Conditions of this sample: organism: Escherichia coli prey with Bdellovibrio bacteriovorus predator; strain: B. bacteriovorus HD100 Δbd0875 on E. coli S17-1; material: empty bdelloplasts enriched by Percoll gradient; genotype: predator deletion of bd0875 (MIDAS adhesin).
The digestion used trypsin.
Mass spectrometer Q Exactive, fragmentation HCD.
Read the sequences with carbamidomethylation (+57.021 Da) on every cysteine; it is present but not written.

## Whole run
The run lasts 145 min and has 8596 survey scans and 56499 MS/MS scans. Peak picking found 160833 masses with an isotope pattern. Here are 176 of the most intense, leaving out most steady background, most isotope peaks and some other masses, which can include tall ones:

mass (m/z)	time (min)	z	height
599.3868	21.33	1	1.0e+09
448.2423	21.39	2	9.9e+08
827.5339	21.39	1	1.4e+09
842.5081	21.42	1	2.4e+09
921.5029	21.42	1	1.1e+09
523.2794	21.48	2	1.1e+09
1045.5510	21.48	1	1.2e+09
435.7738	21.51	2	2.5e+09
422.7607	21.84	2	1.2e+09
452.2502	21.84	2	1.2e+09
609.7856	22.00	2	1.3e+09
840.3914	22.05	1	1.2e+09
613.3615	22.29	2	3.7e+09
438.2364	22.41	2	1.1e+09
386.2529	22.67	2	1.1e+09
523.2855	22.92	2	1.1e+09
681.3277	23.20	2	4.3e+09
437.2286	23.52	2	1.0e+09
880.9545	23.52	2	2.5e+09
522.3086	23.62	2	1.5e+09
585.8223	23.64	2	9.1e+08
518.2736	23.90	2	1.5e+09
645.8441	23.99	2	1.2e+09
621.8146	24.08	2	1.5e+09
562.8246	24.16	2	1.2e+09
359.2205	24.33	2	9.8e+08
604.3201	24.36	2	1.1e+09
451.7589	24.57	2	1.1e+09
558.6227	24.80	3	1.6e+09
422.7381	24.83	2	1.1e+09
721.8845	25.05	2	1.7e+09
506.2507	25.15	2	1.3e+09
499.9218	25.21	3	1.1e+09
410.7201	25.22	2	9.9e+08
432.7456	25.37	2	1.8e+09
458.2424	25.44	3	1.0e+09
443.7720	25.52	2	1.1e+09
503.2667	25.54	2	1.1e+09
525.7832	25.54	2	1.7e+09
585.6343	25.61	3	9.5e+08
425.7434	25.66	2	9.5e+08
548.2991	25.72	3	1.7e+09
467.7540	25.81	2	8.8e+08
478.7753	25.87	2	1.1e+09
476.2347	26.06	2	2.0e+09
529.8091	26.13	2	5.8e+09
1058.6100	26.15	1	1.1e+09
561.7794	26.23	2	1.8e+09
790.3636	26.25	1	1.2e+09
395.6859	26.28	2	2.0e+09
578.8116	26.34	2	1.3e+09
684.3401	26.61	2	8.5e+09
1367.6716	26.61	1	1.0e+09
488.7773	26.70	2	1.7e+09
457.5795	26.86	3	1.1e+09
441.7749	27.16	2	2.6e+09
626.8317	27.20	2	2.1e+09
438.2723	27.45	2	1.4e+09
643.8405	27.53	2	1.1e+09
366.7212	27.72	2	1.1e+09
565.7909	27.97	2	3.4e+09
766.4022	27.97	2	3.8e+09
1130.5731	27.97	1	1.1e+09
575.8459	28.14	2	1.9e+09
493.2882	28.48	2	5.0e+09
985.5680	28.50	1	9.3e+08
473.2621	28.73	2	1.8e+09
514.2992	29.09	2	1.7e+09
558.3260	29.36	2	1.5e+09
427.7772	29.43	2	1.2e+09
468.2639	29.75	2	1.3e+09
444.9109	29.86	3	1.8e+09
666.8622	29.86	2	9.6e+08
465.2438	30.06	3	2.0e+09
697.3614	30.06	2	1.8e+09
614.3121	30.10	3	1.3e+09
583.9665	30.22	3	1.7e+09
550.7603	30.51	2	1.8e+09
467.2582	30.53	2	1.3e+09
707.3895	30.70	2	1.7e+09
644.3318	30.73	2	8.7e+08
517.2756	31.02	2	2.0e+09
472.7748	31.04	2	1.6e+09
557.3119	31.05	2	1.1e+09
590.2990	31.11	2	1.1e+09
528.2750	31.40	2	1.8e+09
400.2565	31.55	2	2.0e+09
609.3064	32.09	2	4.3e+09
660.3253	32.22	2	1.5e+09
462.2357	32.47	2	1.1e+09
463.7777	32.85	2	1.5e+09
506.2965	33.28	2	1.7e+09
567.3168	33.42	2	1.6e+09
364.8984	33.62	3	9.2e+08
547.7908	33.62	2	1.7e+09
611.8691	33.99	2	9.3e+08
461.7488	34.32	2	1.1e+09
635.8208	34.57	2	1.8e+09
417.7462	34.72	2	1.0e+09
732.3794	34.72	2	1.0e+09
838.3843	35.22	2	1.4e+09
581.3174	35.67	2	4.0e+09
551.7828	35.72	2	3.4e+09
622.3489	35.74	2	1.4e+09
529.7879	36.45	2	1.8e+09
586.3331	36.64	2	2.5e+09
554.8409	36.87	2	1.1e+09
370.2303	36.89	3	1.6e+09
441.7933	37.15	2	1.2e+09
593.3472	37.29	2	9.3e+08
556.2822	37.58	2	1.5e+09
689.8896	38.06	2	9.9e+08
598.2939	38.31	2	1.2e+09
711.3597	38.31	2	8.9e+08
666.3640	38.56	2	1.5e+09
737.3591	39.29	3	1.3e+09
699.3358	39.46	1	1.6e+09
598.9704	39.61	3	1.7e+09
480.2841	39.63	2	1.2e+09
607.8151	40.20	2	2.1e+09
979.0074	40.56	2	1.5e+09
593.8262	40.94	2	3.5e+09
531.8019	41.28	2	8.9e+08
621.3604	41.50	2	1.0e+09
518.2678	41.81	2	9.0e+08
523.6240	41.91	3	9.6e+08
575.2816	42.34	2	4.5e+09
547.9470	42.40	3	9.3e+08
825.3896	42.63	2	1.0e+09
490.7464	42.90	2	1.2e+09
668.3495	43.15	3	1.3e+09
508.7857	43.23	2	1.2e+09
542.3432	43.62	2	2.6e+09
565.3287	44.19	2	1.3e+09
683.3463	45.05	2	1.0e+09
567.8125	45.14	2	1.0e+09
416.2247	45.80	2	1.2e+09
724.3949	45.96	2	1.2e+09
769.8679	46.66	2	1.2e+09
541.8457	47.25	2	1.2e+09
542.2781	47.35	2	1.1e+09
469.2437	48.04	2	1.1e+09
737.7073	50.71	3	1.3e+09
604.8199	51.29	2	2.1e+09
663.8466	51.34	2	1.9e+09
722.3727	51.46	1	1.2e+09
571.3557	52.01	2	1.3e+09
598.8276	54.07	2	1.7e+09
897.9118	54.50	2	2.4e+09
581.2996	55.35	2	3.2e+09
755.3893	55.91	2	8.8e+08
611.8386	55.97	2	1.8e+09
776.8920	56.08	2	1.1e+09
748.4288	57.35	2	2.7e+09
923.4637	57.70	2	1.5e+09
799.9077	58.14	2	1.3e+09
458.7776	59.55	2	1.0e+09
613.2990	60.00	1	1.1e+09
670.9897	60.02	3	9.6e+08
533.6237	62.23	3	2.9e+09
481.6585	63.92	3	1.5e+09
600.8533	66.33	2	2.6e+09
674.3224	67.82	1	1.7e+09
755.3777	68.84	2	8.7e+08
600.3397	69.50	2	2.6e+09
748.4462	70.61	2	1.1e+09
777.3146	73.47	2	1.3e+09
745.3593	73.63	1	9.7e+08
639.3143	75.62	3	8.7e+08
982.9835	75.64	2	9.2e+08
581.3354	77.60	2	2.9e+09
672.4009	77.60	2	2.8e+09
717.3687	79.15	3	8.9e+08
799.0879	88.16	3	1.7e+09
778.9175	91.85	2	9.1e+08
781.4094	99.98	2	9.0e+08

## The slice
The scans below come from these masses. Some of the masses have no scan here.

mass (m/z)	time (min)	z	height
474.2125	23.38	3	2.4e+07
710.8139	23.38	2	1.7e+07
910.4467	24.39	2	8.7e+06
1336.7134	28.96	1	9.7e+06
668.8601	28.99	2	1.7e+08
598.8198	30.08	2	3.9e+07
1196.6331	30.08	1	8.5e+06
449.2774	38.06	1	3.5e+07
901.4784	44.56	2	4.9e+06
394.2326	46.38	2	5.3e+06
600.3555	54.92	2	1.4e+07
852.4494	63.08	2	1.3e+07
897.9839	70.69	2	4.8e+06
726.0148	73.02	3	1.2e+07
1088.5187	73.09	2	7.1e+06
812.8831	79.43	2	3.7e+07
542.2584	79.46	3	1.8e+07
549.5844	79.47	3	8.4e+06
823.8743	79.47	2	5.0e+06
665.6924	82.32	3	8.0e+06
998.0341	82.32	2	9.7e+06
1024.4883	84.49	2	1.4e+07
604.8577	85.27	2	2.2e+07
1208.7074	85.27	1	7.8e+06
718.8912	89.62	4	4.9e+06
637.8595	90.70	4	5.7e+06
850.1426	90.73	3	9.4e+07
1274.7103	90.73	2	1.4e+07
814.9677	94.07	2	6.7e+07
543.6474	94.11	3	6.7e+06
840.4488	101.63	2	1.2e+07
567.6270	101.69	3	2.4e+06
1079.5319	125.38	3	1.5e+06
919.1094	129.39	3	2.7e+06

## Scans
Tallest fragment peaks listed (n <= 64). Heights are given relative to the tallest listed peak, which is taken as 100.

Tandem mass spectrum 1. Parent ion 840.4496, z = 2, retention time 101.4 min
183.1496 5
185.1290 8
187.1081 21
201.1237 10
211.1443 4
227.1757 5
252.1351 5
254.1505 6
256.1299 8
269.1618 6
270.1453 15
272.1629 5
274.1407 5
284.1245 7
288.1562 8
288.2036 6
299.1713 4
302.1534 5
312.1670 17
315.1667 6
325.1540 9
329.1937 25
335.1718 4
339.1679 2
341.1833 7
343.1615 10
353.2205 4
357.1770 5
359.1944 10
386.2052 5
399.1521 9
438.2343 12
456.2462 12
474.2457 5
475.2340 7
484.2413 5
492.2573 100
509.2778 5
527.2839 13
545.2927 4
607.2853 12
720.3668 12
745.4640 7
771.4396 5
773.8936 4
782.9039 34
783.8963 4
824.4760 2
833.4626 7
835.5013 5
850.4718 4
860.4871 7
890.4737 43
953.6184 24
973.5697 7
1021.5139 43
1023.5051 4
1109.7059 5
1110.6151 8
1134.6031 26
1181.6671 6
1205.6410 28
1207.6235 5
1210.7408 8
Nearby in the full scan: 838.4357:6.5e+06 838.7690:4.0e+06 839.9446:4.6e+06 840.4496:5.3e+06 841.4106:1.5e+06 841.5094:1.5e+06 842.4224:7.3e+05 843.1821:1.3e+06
Likeliest peptide: SVSSLAIMGLIDYPGR via the M+1 peak
How sure: confident
Fragment assignments: 492.2573 [y4+], 1021.5139 [y9+], 890.4737 [y8+], 1205.6410 [y11+], 1134.6031 [y10+], 329.1937 [y3+], 187.1081 [b2+], 312.1670 [y3-NH3+], 270.1453 [internal-SSL-H2O], 527.2839 [b6-H2O+], 607.2853 [y5+], 720.3668 [y6+], 456.2462 [b5-H2O+], 201.1237 [internal-SL], 359.1944 [internal-SSLA], 343.1615 [b4-H2O+], 288.1562 [internal-SSL], 185.1290 [internal-LA], 256.1299 [b3-H2O+], 475.2340 [y4-NH3+], 254.1505 [internal-SLA-H2O], 272.1629 [internal-SLA], 227.1757 [internal-LI], 274.1407 [b3+], 302.1534 [internal-IMG], 474.2457 [y4-H2O+], 545.2927 [b6+]

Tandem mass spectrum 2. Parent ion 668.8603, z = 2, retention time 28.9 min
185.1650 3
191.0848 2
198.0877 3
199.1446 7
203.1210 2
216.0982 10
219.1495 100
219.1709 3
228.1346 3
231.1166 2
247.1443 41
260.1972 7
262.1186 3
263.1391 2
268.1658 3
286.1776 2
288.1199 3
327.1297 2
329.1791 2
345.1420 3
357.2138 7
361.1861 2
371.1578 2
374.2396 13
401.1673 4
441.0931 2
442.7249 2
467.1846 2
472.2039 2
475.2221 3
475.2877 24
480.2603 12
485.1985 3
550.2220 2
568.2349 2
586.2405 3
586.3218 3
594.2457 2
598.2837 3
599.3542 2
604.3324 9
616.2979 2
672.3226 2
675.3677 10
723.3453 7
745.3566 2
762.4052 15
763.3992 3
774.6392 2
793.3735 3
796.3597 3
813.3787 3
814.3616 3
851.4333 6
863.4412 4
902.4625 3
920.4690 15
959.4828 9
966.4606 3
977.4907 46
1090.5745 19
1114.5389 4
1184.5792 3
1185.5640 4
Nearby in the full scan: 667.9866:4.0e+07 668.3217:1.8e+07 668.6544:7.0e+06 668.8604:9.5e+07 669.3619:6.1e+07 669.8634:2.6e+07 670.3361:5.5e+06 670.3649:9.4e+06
Likeliest peptide: FVIGGTSAETNLK
How sure: confident
Fragment assignments: 219.1495 [a2+], 977.4907 [y10+], 247.1443 [b2+], 475.2877 [y4+], 1090.5745 [y11+], 762.4052 [y7+], 920.4690 [y9+], 374.2396 [y3+], 675.3677 [y6+], 216.0982 [internal-TN], 959.4828 [y10-H2O+], 604.3324 [y5+], 260.1972 [y2+], 357.2138 [y3-NH3+], 863.4412 [y8+], 228.1346 [internal-NL], 288.1199 [internal-SAE], 198.0877 [internal-TN-H2O], 586.3218 [y5-H2O+], 902.4625 [y9-H2O+], 345.1420 [internal-ETN], 327.1297 [internal-ETN-H2O], 329.1791 [y6-H2O++]

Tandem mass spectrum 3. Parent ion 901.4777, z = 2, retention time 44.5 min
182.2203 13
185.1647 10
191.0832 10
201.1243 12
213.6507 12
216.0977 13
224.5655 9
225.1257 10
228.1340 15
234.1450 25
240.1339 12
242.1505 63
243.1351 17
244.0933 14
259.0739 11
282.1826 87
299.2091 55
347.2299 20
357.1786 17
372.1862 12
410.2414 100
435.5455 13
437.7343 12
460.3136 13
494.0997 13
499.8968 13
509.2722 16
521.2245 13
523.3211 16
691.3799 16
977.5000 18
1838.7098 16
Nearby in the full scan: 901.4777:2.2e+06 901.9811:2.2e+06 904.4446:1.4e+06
Likeliest peptide: [Delta:H(2)C(2)]-AALQISQSGQTCALLSK
How sure: fairly confident
Fragment assignments: 410.2414 [b4+], 282.1826 [b3+], 242.1505 [internal-LQ], 234.1450 [y2+], 347.2299 [y3+], 977.5000 [y9+], 523.3211 [b5+], 691.3799 [y6+], 460.3136 [y4+], 216.0977 [internal-SQ], 201.1243 [internal-IS]

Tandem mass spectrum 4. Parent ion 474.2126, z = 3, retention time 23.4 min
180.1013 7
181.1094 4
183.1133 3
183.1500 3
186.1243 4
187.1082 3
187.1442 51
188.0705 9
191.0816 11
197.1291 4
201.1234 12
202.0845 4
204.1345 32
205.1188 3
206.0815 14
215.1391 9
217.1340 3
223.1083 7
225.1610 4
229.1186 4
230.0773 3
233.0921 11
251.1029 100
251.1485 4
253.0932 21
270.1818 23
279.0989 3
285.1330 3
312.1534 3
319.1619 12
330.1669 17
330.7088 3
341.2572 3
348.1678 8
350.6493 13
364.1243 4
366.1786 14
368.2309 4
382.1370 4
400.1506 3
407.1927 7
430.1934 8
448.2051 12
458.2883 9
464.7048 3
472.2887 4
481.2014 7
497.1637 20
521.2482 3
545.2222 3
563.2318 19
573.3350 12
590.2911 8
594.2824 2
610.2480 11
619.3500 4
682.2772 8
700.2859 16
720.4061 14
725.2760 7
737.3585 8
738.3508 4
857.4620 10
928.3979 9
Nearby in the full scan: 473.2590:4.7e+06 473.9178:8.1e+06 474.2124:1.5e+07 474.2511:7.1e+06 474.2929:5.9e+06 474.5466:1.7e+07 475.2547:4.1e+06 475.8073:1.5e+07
Likeliest peptide: DYTLDIHDEN[Deamidated]GK
How sure: confident
Fragment assignments: 251.1029 [a2+], 204.1345 [y2+], 497.1637 [internal-HDEN[Deamidated]], 563.2318 [y5+], 330.1669 [internal-TLD], 700.2859 [y6+], 366.1786 [internal-DIH], 350.6493 [y6++], 448.2051 [y4+], 319.1619 [y3+], 928.3979 [y8+], 430.1934 [y4-H2O+], 682.2772 [y6-H2O+], 481.2014 [internal-DIHD], 407.1927 [y7++], 382.1370 [internal-HDE], 364.1243 [internal-HDE-H2O], 186.1243 [y2-H2O+], 464.7048 [y8++], 279.0989 [b2+], 187.1082 [y2-NH3+], 521.2482 [y9++], 545.2222 [y5-H2O+], 312.1534 [internal-TLD-H2O]

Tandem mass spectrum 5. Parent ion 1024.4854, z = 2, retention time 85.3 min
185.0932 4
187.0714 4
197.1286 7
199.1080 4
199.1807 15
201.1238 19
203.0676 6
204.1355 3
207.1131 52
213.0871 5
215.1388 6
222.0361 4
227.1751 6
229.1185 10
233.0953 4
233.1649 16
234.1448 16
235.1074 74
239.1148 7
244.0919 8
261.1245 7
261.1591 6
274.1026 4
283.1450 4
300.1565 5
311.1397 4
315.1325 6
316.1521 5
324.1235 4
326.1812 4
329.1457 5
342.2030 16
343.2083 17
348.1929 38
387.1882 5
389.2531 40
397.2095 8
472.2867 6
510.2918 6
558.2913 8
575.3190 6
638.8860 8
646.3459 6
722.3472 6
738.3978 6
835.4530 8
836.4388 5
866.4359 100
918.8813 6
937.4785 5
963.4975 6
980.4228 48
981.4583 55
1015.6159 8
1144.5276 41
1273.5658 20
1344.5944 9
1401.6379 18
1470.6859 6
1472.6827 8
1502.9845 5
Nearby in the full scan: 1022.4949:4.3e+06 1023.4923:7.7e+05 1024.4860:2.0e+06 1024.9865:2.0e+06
Likeliest peptide: SFLLDAGAEYN[Deamidated]GYAADLTR
How sure: confident
Fragment assignments: 866.4359 [y8+], 235.1074 [b2+], 981.4583 [y9+], 207.1131 [a2+], 1144.5276 [y10+], 389.2531 [y3+], 348.1929 [b3+], 1273.5658 [y11+], 201.1238 [internal-LD-CO], 1401.6379 [y13+], 342.2030 [internal-LLD], 233.1649 [internal-FL-CO], 199.1807 [internal-LL-CO], 229.1185 [internal-LD], 1344.5944 [y12+], 1472.6827 [y14+], 244.0919 [internal-DAG], 558.2913 [b5-H2O+], 197.1286 [internal-LT-H2O], 215.1388 [internal-LT], 227.1751 [internal-LL], 261.1591 [internal-FL], 315.1325 [internal-DAGA], 575.3190 [y5+], 646.3459 [y6+], 300.1565 [internal-LDA], 329.1457 [internal-AGAE], 187.0714 [internal-DA]

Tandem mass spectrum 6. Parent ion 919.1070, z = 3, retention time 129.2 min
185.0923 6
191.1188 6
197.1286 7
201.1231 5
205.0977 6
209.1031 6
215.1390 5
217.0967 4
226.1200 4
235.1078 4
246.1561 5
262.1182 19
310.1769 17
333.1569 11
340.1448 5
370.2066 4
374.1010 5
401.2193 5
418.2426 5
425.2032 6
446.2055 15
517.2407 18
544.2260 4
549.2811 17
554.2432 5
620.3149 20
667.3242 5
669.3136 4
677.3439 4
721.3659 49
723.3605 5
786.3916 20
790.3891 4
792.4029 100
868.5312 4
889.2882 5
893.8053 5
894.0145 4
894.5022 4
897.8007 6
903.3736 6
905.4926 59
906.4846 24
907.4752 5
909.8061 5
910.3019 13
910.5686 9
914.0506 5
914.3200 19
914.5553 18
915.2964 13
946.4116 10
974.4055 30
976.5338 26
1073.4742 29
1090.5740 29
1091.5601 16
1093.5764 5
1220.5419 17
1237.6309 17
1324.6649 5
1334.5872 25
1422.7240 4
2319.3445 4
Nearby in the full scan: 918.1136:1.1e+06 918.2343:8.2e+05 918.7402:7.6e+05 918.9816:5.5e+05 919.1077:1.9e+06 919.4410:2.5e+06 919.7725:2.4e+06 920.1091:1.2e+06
Likeliest peptide: SLDDGFMHAVFNPSFNALATAMATAR
How sure: confident
Fragment assignments: 792.4029 [y8+], 905.4926 [y9+], 721.3659 [y7+], 974.4055 [b9+], 1073.4742 [b10+], 1090.5740 [y11+], 976.5338 [y10+], 1334.5872 [b12+], 620.3149 [y6+], 262.1182 [internal-FN], 517.2407 [internal-PSFNA], 549.2811 [y5+], 1237.6309 [y12+], 1220.5419 [b11+], 446.2055 [internal-FNPS], 333.1569 [internal-FNA], 946.4116 [a9+], 209.1031 [internal-HA], 205.0977 [internal-GF], 185.0923 [internal-PS], 903.3736 [b8+], 201.1231 [b2+], 246.1561 [y2+], 1324.6649 [y13+], 418.2426 [y4+], 340.1448 [internal-MHA], 401.2193 [y4-NH3+], 235.1078 [internal-SF], 370.2066 [internal-NALA], 217.0967 [internal-SF-H2O]

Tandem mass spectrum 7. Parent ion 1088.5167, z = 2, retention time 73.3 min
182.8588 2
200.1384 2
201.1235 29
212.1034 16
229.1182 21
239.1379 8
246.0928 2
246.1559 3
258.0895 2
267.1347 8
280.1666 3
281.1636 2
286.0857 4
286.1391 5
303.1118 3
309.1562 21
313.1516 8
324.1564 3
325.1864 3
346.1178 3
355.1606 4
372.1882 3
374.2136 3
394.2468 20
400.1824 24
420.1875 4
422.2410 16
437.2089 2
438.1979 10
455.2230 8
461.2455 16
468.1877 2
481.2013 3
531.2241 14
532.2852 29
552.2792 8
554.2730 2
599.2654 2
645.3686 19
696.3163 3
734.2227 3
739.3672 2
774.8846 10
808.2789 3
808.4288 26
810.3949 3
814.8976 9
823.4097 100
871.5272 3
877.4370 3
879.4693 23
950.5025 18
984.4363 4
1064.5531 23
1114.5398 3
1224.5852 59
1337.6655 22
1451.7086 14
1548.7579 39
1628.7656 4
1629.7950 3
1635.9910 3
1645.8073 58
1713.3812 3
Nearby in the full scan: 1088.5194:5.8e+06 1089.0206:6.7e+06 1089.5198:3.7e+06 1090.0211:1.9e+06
Likeliest peptide: DLGNMPPNICNAAYLASQAR
How sure: confident
Fragment assignments: 823.4097 [y15++], 1224.5852 [y11+], 1645.8073 [y15+], 1548.7579 [y14+], 201.1235 [a2+], 532.2852 [y5+], 808.4288 [y7+], 400.1824 [b4+], 879.4693 [y8+], 1064.5531 [y10+], 1337.6655 [y12+], 229.1182 [b2+], 309.1562 [internal-PPN], 645.3686 [y6+], 950.5025 [y9+], 422.2410 [internal-PPNI], 212.1034 [internal-PN], 461.2455 [y4+], 531.2241 [b5+], 1451.7086 [y13+], 774.8846 [y14++], 814.8976 [y15-NH3++], 286.1391 [b3+], 1628.7656 [y15-NH3+], 420.1875 [internal-NAAY], 246.1559 [y2+], 374.2136 [y3+], 696.3163 [internal-PPNICN], 303.1118 [internal-GNM], 372.1882 [a4+], 325.1864 [internal-PNI], 346.1178 [internal-CNA], 246.0928 [internal-NM]

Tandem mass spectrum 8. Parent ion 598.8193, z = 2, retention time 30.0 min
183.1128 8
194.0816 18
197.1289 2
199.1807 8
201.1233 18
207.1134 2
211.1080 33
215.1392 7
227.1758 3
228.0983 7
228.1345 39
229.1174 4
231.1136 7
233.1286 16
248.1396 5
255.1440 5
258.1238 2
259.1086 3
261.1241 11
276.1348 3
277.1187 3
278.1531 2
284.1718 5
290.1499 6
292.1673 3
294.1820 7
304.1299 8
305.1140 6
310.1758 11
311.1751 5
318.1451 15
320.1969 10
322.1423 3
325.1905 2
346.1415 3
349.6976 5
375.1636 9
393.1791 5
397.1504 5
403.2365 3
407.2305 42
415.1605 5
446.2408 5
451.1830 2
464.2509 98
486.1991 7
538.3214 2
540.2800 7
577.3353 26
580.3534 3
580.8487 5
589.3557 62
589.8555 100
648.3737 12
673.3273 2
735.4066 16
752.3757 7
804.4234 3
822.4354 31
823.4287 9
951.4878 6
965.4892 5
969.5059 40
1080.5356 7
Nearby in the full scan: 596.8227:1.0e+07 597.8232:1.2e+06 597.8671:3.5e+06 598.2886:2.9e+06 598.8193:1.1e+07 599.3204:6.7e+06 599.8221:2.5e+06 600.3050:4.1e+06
Likeliest peptide: VQFSSAIGPYK
How sure: confident
Fragment assignments: 464.2509 [y4+], 407.2305 [y3+], 969.5059 [y9+], 228.1345 [b2+], 211.1080 [b2-NH3+], 822.4354 [y8+], 577.3353 [y5+], 735.4066 [y7+], 233.1286 [internal-PY-CO], 318.1451 [internal-GPY], 648.3737 [y6+], 310.1758 [y2+], 261.1241 [internal-PY], 304.1299 [internal-FSS-H2O], 1080.5356 [y10-NH3+], 540.2800 [y10-H2O++], 951.4878 [y9-H2O+], 248.1396 [internal-QF-CO], 393.1791 [internal-FSSA], 446.2408 [y4-H2O+], 292.1673 [y2-H2O+], 276.1348 [internal-QF], 322.1423 [internal-FSS], 804.4234 [y8-H2O+]

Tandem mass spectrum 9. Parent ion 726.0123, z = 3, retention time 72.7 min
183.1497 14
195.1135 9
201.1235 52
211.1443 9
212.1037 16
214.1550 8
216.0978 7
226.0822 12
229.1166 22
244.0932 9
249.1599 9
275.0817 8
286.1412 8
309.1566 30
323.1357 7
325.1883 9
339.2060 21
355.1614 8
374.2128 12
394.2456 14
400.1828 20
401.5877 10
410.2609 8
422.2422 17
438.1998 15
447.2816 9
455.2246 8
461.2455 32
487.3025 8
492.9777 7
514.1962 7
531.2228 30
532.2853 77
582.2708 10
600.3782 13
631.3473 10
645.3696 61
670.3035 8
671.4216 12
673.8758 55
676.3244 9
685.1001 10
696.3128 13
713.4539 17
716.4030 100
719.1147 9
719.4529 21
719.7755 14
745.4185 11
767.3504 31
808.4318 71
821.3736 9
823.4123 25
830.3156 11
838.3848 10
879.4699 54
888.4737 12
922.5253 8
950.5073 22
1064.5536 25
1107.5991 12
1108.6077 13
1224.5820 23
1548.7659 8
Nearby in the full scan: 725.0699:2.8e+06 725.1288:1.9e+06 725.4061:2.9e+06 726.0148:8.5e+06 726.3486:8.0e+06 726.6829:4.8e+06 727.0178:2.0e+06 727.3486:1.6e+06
The same neutral mass as scan 7, in a different charge state. Shared peaks include that scan's y6+, y7+, y8+, y9+, y10+, y11+, y14+ and y15++.
Likeliest peptide: DLGNMPPNICNAAYLASQAR
How sure: confident
Fragment assignments: 532.2853 [y5+], 808.4318 [y7+], 645.3696 [y6+], 879.4699 [y8+], 201.1235 [a2+], 461.2455 [y4+], 531.2228 [b5+], 309.1566 [internal-PPN], 823.4123 [y15++], 1064.5536 [y10+], 1224.5820 [y11+], 229.1166 [b2+], 950.5073 [y9+], 400.1828 [b4+], 422.2422 [internal-PPNI], 212.1037 [internal-PN], 696.3128 [internal-PPNICN], 374.2128 [y3+], 582.2708 [internal-PPNIC], 195.1135 [internal-PP], 325.1883 [internal-PNI], 670.3035 [internal-PNICNA], 275.0817 [internal-CN], 1548.7659 [y14+], 286.1412 [b3+], 514.1962 [b5-NH3+], 216.0978 [internal-SQ]

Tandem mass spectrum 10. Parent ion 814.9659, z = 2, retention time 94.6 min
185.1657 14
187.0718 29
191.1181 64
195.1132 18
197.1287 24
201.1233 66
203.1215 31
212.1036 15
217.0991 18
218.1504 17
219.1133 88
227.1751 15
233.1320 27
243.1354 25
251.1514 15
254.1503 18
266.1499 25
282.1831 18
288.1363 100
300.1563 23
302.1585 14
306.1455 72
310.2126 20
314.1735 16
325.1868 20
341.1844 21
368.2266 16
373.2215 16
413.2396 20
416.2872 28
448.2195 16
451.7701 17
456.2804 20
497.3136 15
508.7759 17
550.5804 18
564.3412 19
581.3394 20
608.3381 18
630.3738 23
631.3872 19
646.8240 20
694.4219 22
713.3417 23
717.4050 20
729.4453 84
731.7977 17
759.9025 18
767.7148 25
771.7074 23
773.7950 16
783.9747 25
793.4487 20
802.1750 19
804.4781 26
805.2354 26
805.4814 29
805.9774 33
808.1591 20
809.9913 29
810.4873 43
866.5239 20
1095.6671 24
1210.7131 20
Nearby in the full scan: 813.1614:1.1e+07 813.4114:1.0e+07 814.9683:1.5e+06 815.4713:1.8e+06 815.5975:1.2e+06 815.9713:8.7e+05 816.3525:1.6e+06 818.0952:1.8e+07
Likeliest peptide: AFSIDGPVLVDVVVAK
How sure: confident
Fragment assignments: 288.1363 [b3-H2O+], 219.1133 [b2+], 729.4453 [y7+], 306.1455 [b3+], 201.1233 [y2-NH3+], 191.1181 [a2+], 416.2872 [y4+], 1095.6671 [y11+], 630.3738 [y6+], 413.2396 [internal-VDVV], 310.2126 [internal-PVL], 1210.7131 [y12+], 254.1503 [internal-GPV], 218.1504 [y2+], 314.1735 [internal-VDV]

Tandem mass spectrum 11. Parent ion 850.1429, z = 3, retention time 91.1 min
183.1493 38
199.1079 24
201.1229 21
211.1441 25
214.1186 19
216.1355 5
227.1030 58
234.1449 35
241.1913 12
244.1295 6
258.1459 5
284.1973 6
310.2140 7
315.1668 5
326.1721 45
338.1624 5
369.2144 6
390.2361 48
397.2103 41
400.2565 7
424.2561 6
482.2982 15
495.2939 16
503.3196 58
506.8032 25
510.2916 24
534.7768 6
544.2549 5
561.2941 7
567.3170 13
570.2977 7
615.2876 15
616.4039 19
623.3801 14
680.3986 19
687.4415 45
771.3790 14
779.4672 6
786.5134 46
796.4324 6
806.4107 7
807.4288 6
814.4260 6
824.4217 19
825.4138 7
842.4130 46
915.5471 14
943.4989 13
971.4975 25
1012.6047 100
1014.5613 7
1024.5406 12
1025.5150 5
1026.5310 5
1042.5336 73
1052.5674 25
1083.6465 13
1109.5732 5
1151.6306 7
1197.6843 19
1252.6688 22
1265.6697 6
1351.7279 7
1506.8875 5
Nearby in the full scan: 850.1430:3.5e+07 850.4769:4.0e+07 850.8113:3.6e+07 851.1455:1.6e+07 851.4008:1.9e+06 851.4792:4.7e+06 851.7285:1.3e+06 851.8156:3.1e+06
Likeliest peptide: SIGGLGTTHFAPIVNAPEVAILGVSK
How sure: confident
Fragment assignments: 1012.6047 [y10+], 1042.5336 [b11+], 227.1030 [internal-PE], 503.3196 [y5+], 390.2361 [y4+], 786.5134 [y8+], 687.4415 [y7+], 326.1721 [internal-PEV], 397.2103 [internal-APEV], 183.1493 [internal-PI-CO], 234.1449 [y2+], 211.1441 [internal-PI], 1052.5674 [y21-NH3++], 506.8032 [y10++], 971.4975 [b10+], 199.1079 [internal-PE-CO], 510.2916 [internal-PEVAI], 1252.6688 [b13+], 201.1229 [b2+], 1197.6843 [y12+], 616.4039 [y6+], 824.4217 [b9+], 214.1186 [internal-VN], 495.2939 [internal-PIVNA], 915.5471 [y9+], 623.3801 [internal-PEVAIL], 943.4989 [a10+], 1083.6465 [y11+], 561.2941 [b12-H2O++], 1014.5613 [b21-H2O++], 310.2140 [internal-PIV], 570.2977 [b12++], 806.4107 [b9-H2O+], 1351.7279 [b14+], 284.1973 [internal-VAI], 796.4324 [a9+], 244.1295 [internal-GVS], 424.2561 [internal-PIVN], 1506.8875 [y15+], 258.1459 [b3+], 216.1355 [y2-H2O+], 315.1668 [b4+]

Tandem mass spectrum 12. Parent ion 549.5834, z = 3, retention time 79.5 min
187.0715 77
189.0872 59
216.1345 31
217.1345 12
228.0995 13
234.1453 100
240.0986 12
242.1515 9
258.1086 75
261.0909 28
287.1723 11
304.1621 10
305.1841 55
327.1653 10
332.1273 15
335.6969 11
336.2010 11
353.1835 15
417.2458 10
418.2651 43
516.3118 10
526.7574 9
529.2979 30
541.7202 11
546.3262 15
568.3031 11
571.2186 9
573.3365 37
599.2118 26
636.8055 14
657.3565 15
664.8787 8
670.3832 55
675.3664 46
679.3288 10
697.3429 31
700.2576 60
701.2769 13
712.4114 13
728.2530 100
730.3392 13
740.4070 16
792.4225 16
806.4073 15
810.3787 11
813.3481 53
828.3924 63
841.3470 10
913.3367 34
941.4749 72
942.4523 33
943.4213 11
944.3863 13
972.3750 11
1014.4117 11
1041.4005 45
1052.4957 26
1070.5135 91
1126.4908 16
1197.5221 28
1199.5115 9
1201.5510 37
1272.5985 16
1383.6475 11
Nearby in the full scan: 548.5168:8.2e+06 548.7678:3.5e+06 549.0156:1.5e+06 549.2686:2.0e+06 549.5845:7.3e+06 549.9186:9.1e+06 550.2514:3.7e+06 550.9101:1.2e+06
Likeliest peptide: STGEAMELMEQLASK with a sodium ion in place of a proton (+21.982 Da); the site is not settled
How sure: fairly confident
Fragment assignments: 728.2530 [b7+], 234.1453 [y2+], 1070.5135 [y9+], 187.0715 [internal-GE], 258.1086 [internal-EQ], 700.2576 [a7+], 189.0872 [b2+], 305.1841 [y3+], 813.3481 [a8+], 675.3664 [y6+], 418.2651 [y4+], 1201.5510 [y10+], 216.1345 [y2-H2O+], 529.2979 [y5-NH3+], 261.0909 [internal-ME], 1052.4957 [y9-H2O+], 1272.5985 [y11+], 546.3262 [y5+], 332.1273 [internal-EAM], 806.4073 [y7+], 657.3565 [y6-H2O+], 636.8055 [y11++], 228.0995 [b3-H2O+], 944.3863 [a9+], 240.0986 [internal-EQ-H2O], 1383.6475 [y12-H2O+], 287.1723 [y3-H2O+], 972.3750 [b9+], 841.3470 [b8+], 526.7574 [y9-H2O++], 242.1515 [internal-QL]

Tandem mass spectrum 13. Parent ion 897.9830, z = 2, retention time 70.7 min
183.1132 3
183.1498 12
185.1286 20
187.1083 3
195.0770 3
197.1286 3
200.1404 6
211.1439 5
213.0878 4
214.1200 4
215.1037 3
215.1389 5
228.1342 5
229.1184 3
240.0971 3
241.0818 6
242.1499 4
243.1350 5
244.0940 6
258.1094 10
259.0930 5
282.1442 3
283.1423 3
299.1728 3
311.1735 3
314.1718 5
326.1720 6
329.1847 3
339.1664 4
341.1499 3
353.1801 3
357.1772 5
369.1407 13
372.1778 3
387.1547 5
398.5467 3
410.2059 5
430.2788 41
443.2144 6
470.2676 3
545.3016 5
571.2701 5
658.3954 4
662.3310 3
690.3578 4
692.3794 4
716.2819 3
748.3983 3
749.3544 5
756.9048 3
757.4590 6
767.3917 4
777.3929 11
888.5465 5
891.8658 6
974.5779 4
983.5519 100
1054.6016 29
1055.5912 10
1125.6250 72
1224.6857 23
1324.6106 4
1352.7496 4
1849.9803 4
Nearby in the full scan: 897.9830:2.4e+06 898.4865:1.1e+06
Likeliest peptide: ALEEQVAAPEVIDAALR
How sure: confident
Fragment assignments: 983.5519 [y9+], 1125.6250 [y11+], 430.2788 [y4+], 1054.6016 [y10+], 1224.6857 [y12+], 185.1286 [b2+], 258.1094 [internal-EQ], 200.1404 [internal-QV-CO], 241.0818 [internal-EE-H2O], 326.1720 [internal-PEV], 757.4590 [y7+], 443.2144 [b4+], 243.1350 [internal-LE], 571.2701 [b5+], 545.3016 [y5+], 228.1342 [internal-QV], 314.1718 [b3+], 357.1772 [internal-EQV], 215.1389 [internal-LE-CO], 259.0930 [internal-EE], 658.3954 [y6+], 339.1664 [internal-EQV-H2O], 242.1499 [internal-VAA], 1352.7496 [y13+], 229.1184 [internal-EV], 240.0971 [internal-EQ-H2O], 299.1728 [internal-QVA], 372.1778 [internal-LEE]

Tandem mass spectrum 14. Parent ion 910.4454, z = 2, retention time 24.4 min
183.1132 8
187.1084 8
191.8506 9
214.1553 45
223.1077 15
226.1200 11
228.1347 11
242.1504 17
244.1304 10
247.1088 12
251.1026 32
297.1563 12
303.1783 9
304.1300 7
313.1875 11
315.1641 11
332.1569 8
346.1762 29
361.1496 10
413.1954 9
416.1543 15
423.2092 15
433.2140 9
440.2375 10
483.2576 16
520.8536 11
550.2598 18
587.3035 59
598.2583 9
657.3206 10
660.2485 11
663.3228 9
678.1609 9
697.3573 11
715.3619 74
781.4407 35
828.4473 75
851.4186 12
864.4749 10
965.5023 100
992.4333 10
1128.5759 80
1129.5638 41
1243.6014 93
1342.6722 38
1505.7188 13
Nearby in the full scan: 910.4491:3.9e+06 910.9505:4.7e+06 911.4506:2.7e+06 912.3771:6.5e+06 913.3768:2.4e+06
Likeliest peptide: AGVSYVDYHIQFHQR
How sure: tentative
Runners-up: AGVSYVDYHLQFHQR (tentative)
Fragment assignments (best match): 965.5023 [y7+], 1243.6014 [y9+], 1128.5759 [y8+], 828.4473 [y6+], 715.3619 [y5+], 587.3035 [y4+], 214.1553 [internal-IQ-CO], 1342.6722 [y10+], 251.1026 [internal-SY], 242.1504 [internal-IQ], 483.2576 [y7++], 423.2092 [y3-NH3+], 223.1077 [internal-SY-CO], 416.1543 [internal-DYH], 1505.7188 [y11+], 297.1563 [b4-H2O+], 315.1641 [b4+], 226.1200 [internal-GVS-H2O], 228.1347 [b3+], 244.1304 [internal-GVS], 992.4333 [b9+], 440.2375 [y3+], 413.1954 [internal-QFH], 663.3228 [y10-NH3++], 303.1783 [y2+], 187.1084 [internal-VS]

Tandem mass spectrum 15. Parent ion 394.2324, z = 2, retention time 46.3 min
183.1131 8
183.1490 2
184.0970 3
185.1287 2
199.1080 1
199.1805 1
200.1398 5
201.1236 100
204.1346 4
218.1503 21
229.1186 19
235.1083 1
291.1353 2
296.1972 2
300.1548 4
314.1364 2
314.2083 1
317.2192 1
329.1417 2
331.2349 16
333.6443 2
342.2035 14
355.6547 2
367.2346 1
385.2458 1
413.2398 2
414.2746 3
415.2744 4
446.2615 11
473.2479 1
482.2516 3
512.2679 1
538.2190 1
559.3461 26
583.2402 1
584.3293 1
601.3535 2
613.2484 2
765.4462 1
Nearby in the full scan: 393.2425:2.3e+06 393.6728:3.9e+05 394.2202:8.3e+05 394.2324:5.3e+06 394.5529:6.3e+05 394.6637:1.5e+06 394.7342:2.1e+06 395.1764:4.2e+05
Likeliest peptide: VEIEIGK
How sure: fairly confident
Fragment assignments: 201.1236 [a2+], 559.3461 [y5+], 229.1186 [b2+], 342.2035 [b3+], 446.2615 [y4+], 204.1346 [y2+], 300.1548 [internal-EIG], 413.2398 [internal-IEIG], 317.2192 [y3+], 584.3293 [b5+], 314.2083 [a3+]

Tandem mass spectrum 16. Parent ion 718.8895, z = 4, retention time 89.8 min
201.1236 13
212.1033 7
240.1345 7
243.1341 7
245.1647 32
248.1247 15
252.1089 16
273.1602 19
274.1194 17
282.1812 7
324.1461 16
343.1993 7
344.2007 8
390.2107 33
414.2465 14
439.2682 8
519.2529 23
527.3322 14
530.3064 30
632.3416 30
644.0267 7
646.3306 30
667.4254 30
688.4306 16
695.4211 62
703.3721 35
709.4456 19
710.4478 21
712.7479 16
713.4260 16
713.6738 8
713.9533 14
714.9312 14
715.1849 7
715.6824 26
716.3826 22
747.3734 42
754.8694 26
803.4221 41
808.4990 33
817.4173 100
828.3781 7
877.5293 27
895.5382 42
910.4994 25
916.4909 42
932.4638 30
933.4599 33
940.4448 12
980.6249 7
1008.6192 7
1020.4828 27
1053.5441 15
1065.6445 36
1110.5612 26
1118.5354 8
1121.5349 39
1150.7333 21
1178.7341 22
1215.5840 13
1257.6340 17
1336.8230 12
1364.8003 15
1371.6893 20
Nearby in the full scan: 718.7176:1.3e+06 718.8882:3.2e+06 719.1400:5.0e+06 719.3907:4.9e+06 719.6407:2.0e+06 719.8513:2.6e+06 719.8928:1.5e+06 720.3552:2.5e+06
Likeliest peptide: SGLRLPALSLGLWHNFGHVNALESQR
How sure: confident
Fragment assignments: 817.4173 [y7+], 695.4211 [b7+], 895.5382 [b9+], 916.4909 [y8+], 1065.6445 [b11+], 703.3721 [y6+], 390.2107 [y3+], 808.4990 [b8+], 667.4254 [a7+], 632.3416 [y5+], 877.5293 [b9-H2O+], 754.8694 [y13++], 1110.5612 [y10+], 910.4994 [b17++], 519.2529 [y4+], 1178.7341 [b12+], 1150.7333 [a12+], 1371.6893 [y12+], 1257.6340 [y11+], 252.1089 [internal-HN], 324.1461 [internal-WH], 1053.5441 [y9+], 1364.8003 [b13+], 527.3322 [b5+], 414.2465 [b4+], 201.1236 [internal-LS], 439.2682 [b9-H2O++], 1008.6192 [b10+], 282.1812 [internal-LPA], 243.1341 [internal-LE], 240.1345 [b3-H2O+], 980.6249 [a10+]

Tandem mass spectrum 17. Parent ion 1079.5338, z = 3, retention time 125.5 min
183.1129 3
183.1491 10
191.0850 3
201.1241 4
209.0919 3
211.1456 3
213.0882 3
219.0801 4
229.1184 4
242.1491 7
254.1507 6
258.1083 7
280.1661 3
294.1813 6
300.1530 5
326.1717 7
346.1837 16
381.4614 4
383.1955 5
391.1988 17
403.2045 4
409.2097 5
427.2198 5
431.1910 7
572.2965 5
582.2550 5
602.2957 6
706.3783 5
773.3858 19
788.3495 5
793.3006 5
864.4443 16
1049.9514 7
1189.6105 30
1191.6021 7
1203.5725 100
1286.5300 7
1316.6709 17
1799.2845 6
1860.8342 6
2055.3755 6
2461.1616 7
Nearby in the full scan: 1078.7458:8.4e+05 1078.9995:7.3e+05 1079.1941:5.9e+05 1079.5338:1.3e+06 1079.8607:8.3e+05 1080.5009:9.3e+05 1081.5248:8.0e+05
Likeliest peptide: GTLQTASTDCDTIVEAAALLPAFDQAVEGNR via the M+2 peak
How sure: tentative
Fragment assignments: 1203.5725 [y11+], 773.3858 [y7+], 1316.6709 [y12+], 346.1837 [y3+], 183.1491 [internal-LP-CO], 431.1910 [internal-PAFD], 242.1491 [internal-LQ], 254.1507 [b3-H2O+], 602.2957 [y11++], 572.2965 [b6+], 383.1955 [b4-NH3+], 706.3783 [y13-H2O++], 300.1530 [internal-VEA], 229.1184 [internal-VE], 201.1241 [internal-VE-CO], 211.1456 [internal-LP]

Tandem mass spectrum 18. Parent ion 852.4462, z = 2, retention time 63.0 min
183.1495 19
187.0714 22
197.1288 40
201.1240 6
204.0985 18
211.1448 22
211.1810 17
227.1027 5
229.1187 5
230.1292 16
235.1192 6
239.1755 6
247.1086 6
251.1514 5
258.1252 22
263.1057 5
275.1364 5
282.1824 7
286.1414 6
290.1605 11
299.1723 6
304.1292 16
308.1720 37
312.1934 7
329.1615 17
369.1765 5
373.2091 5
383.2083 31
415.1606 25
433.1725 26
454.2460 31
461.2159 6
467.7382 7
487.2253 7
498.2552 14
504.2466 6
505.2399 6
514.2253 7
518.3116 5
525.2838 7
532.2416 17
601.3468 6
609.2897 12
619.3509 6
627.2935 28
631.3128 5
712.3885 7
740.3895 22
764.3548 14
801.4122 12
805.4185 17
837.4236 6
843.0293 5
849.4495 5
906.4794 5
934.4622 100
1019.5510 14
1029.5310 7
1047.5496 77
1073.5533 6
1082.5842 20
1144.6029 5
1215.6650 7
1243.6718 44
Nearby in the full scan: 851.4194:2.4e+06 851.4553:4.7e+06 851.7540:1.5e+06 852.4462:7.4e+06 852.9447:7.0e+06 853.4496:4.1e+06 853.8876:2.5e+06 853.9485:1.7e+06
Likeliest peptide: AVHPLTGEEIPVWAAN
How sure: confident
Fragment assignments: 934.4622 [b9+], 1047.5496 [b10+], 1243.6718 [b12+], 308.1720 [b3+], 383.2083 [internal-PVW], 454.2460 [internal-PVWA], 187.0714 [y2-NH3+], 204.0985 [y2+], 805.4185 [b8+], 329.1615 [internal-WAA], 498.2552 [internal-PLTGE], 1019.5510 [a10+], 290.1605 [b3-H2O+], 525.2838 [internal-PVWAA], 467.7382 [b9++], 1029.5310 [b10-H2O+], 312.1934 [internal-PLT], 461.2159 [y4+], 619.3509 [b6+], 601.3468 [b6-H2O+], 1144.6029 [b11+], 275.1364 [y3+], 518.3116 [b5+]

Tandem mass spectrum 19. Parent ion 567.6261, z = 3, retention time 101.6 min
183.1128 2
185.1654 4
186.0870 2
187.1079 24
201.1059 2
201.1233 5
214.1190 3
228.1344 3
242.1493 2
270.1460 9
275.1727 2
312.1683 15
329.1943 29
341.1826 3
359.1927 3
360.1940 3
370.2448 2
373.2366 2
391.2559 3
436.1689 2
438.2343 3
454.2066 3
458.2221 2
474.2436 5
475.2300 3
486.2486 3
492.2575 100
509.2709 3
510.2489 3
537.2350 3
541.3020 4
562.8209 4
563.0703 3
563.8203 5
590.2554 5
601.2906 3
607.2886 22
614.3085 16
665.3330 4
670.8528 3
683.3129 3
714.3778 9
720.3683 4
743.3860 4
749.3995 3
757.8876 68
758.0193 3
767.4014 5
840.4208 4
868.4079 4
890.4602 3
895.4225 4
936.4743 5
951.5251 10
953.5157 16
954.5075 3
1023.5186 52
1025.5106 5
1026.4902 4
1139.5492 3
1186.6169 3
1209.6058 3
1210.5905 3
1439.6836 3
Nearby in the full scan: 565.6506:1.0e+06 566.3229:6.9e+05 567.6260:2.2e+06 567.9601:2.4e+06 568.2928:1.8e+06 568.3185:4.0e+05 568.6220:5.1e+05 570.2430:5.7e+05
Likeliest peptide: none found

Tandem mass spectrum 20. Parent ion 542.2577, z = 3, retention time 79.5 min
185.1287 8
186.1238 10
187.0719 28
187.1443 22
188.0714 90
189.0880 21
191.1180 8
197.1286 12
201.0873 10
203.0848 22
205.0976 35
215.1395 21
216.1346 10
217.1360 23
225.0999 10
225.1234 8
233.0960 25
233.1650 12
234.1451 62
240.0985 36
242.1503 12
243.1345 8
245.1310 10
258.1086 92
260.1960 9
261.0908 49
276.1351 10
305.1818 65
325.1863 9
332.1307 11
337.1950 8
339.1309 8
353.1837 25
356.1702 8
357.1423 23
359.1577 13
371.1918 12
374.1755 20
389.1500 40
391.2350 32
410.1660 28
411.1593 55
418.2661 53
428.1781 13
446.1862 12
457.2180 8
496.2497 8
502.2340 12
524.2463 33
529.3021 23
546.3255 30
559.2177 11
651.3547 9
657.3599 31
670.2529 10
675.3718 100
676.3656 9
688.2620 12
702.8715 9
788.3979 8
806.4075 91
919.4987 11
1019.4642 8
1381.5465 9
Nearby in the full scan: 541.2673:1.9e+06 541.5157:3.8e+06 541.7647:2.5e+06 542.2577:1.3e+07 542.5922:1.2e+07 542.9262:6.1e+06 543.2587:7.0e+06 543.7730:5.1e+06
Compared with scan 12, the neutral mass is about 21.98 Da lighter. Shared peaks include that scan's b2+, y2+, y3+, y4+, y5+, y6+ and y7+.
Likeliest peptide: STGEAMELMEQLASK
How sure: confident
Fragment assignments: 675.3718 [y6+], 258.1086 [internal-GEA], 806.4075 [y7+], 305.1818 [y3+], 234.1451 [y2+], 418.2661 [y4+], 389.1500 [internal-MEQ], 240.0985 [internal-GEA-H2O], 657.3599 [y6-H2O+], 546.3255 [y5+], 353.1837 [internal-EQL-H2O], 357.1423 [b4-H2O+], 529.3021 [y5-NH3+], 189.0880 [b2+], 374.1755 [internal-MEL], 428.1781 [b5-H2O+], 359.1577 [internal-TGEA], 688.2620 [b7-H2O+], 446.1862 [b5+], 371.1918 [internal-EQL], 502.2340 [internal-LMEQ], 332.1307 [internal-EAM], 919.4987 [y8+], 559.2177 [b6-H2O+], 216.1346 [y2-H2O+], 788.3979 [y7-H2O+]

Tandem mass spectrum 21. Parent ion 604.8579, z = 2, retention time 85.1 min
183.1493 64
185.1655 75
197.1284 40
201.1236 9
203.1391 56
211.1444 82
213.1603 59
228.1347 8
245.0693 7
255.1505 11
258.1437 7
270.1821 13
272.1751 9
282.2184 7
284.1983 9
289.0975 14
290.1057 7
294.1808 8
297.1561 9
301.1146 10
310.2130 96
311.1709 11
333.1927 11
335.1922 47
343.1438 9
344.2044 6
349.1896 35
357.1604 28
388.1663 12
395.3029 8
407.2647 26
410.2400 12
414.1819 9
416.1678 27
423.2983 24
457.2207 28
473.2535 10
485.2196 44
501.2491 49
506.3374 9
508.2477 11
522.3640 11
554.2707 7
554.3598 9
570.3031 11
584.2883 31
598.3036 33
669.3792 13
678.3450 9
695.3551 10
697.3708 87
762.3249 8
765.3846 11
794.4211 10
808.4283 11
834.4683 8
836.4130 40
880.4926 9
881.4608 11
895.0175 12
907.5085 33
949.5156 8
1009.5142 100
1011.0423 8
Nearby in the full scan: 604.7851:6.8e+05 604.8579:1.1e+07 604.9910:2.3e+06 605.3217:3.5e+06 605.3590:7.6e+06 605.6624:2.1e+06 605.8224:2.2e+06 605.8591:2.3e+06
Likeliest peptide: IVAGCPVPIVIA
How sure: confident
Fragment assignments: 310.2130 [internal-VPI], 697.3708 [b7+], 185.1655 [a2+], 213.1603 [b2+], 203.1391 [y2+], 501.2491 [b5+], 907.5085 [b9+], 598.3036 [b6+], 357.1604 [internal-CPV], 407.2647 [internal-PVPI], 423.2983 [internal-PIVI], 289.0975 [internal-AGC], 669.3792 [a7+], 388.1663 [internal-VAGC], 473.2535 [a5+], 794.4211 [b8+], 284.1983 [b3+], 414.1819 [internal-GCPV], 506.3374 [internal-PVPIV], 228.1347 [internal-VAG], 294.1808 [internal-PVP]

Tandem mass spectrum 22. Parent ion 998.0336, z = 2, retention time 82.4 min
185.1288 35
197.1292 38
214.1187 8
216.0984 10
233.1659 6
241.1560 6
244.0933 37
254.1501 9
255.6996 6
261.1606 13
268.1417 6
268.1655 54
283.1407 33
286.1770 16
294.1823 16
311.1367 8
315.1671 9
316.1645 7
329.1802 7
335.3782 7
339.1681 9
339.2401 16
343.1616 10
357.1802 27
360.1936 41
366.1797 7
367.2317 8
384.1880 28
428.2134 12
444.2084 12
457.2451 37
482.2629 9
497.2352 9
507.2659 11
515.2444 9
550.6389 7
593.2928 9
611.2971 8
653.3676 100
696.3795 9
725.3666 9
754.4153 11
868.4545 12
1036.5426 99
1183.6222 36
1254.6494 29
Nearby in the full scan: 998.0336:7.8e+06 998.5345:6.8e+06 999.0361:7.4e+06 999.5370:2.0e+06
Likeliest peptide: IATVNEIAFPANTPVYFK
How sure: confident
Fragment assignments: 653.3676 [y5+], 1036.5426 [y9+], 268.1655 [b3-H2O+], 360.1936 [internal-PVY], 197.1292 [internal-PV], 457.2451 [y3+], 244.0933 [internal-NE], 1183.6222 [y10+], 185.1288 [b2+], 283.1407 [internal-PAN], 1254.6494 [y11+], 384.1880 [internal-PANT], 357.1802 [internal-NEI], 294.1823 [y2+], 286.1770 [b3+], 868.4545 [y7+], 444.2084 [internal-TVNE], 428.2134 [internal-NEIA], 754.4153 [y6+], 343.1616 [internal-VNE], 216.0984 [internal-NT], 315.1671 [internal-TVN], 339.1681 [internal-NEI-H2O], 482.2629 [b5-NH3+], 367.2317 [b4-H2O+], 214.1187 [internal-VN], 316.1645 [internal-AFP]

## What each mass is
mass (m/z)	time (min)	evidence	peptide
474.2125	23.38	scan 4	DYTLDIHDEN[Deamidated]GK
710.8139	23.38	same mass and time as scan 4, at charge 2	DYTLDIHDEN[Deamidated]GK
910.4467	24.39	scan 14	AGVSYVDYHIQFHQR (I or L uncertain)
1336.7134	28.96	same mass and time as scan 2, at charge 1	FVIGGTSAETNLK
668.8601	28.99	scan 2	FVIGGTSAETNLK
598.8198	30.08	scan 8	VQFSSAIGPYK
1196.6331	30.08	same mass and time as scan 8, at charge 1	VQFSSAIGPYK
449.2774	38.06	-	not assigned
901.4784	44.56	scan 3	[Delta:H(2)C(2)]-AALQISQSGQTCALLSK
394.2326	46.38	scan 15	VEIEIGK
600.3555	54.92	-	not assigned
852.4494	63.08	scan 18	AVHPLTGEEIPVWAAN
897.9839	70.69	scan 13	ALEEQVAAPEVIDAALR
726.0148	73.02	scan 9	DLGNMPPNICNAAYLASQAR
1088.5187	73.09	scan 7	DLGNMPPNICNAAYLASQAR
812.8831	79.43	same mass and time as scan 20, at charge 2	STGEAMELMEQLASK
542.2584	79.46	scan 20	STGEAMELMEQLASK
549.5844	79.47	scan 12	STGEAMELMEQLASK, carrying a sodium ion in place of a proton (+21.982 Da) at an undetermined site
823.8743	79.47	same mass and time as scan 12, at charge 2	STGEAMELMEQLASK with a sodium ion in place of a proton (+21.982 Da); the site is not settled
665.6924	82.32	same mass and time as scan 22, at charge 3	IATVNEIAFPANTPVYFK
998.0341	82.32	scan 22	IATVNEIAFPANTPVYFK
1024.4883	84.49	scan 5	SFLLDAGAEYN[Deamidated]GYAADLTR
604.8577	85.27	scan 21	IVAGCPVPIVIA
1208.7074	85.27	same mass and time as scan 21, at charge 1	IVAGCPVPIVIA
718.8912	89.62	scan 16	SGLRLPALSLGLWHNFGHVNALESQR
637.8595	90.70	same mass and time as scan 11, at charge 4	SIGGLGTTHFAPIVNAPEVAILGVSK
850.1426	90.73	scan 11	SIGGLGTTHFAPIVNAPEVAILGVSK
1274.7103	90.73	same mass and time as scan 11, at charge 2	SIGGLGTTHFAPIVNAPEVAILGVSK
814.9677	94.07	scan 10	AFSIDGPVLVDVVVAK
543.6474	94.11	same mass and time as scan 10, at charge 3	AFSIDGPVLVDVVVAK
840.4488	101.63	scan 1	SVSSLAIMGLIDYPGR via the M+1 peak
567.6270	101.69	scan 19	not assigned
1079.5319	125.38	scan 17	GTLQTASTDCDTIVEAAALLPAFDQAVEGNR via the M+2 peak (uncertain)
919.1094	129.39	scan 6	SLDDGFMHAVFNPSFNALATAMATAR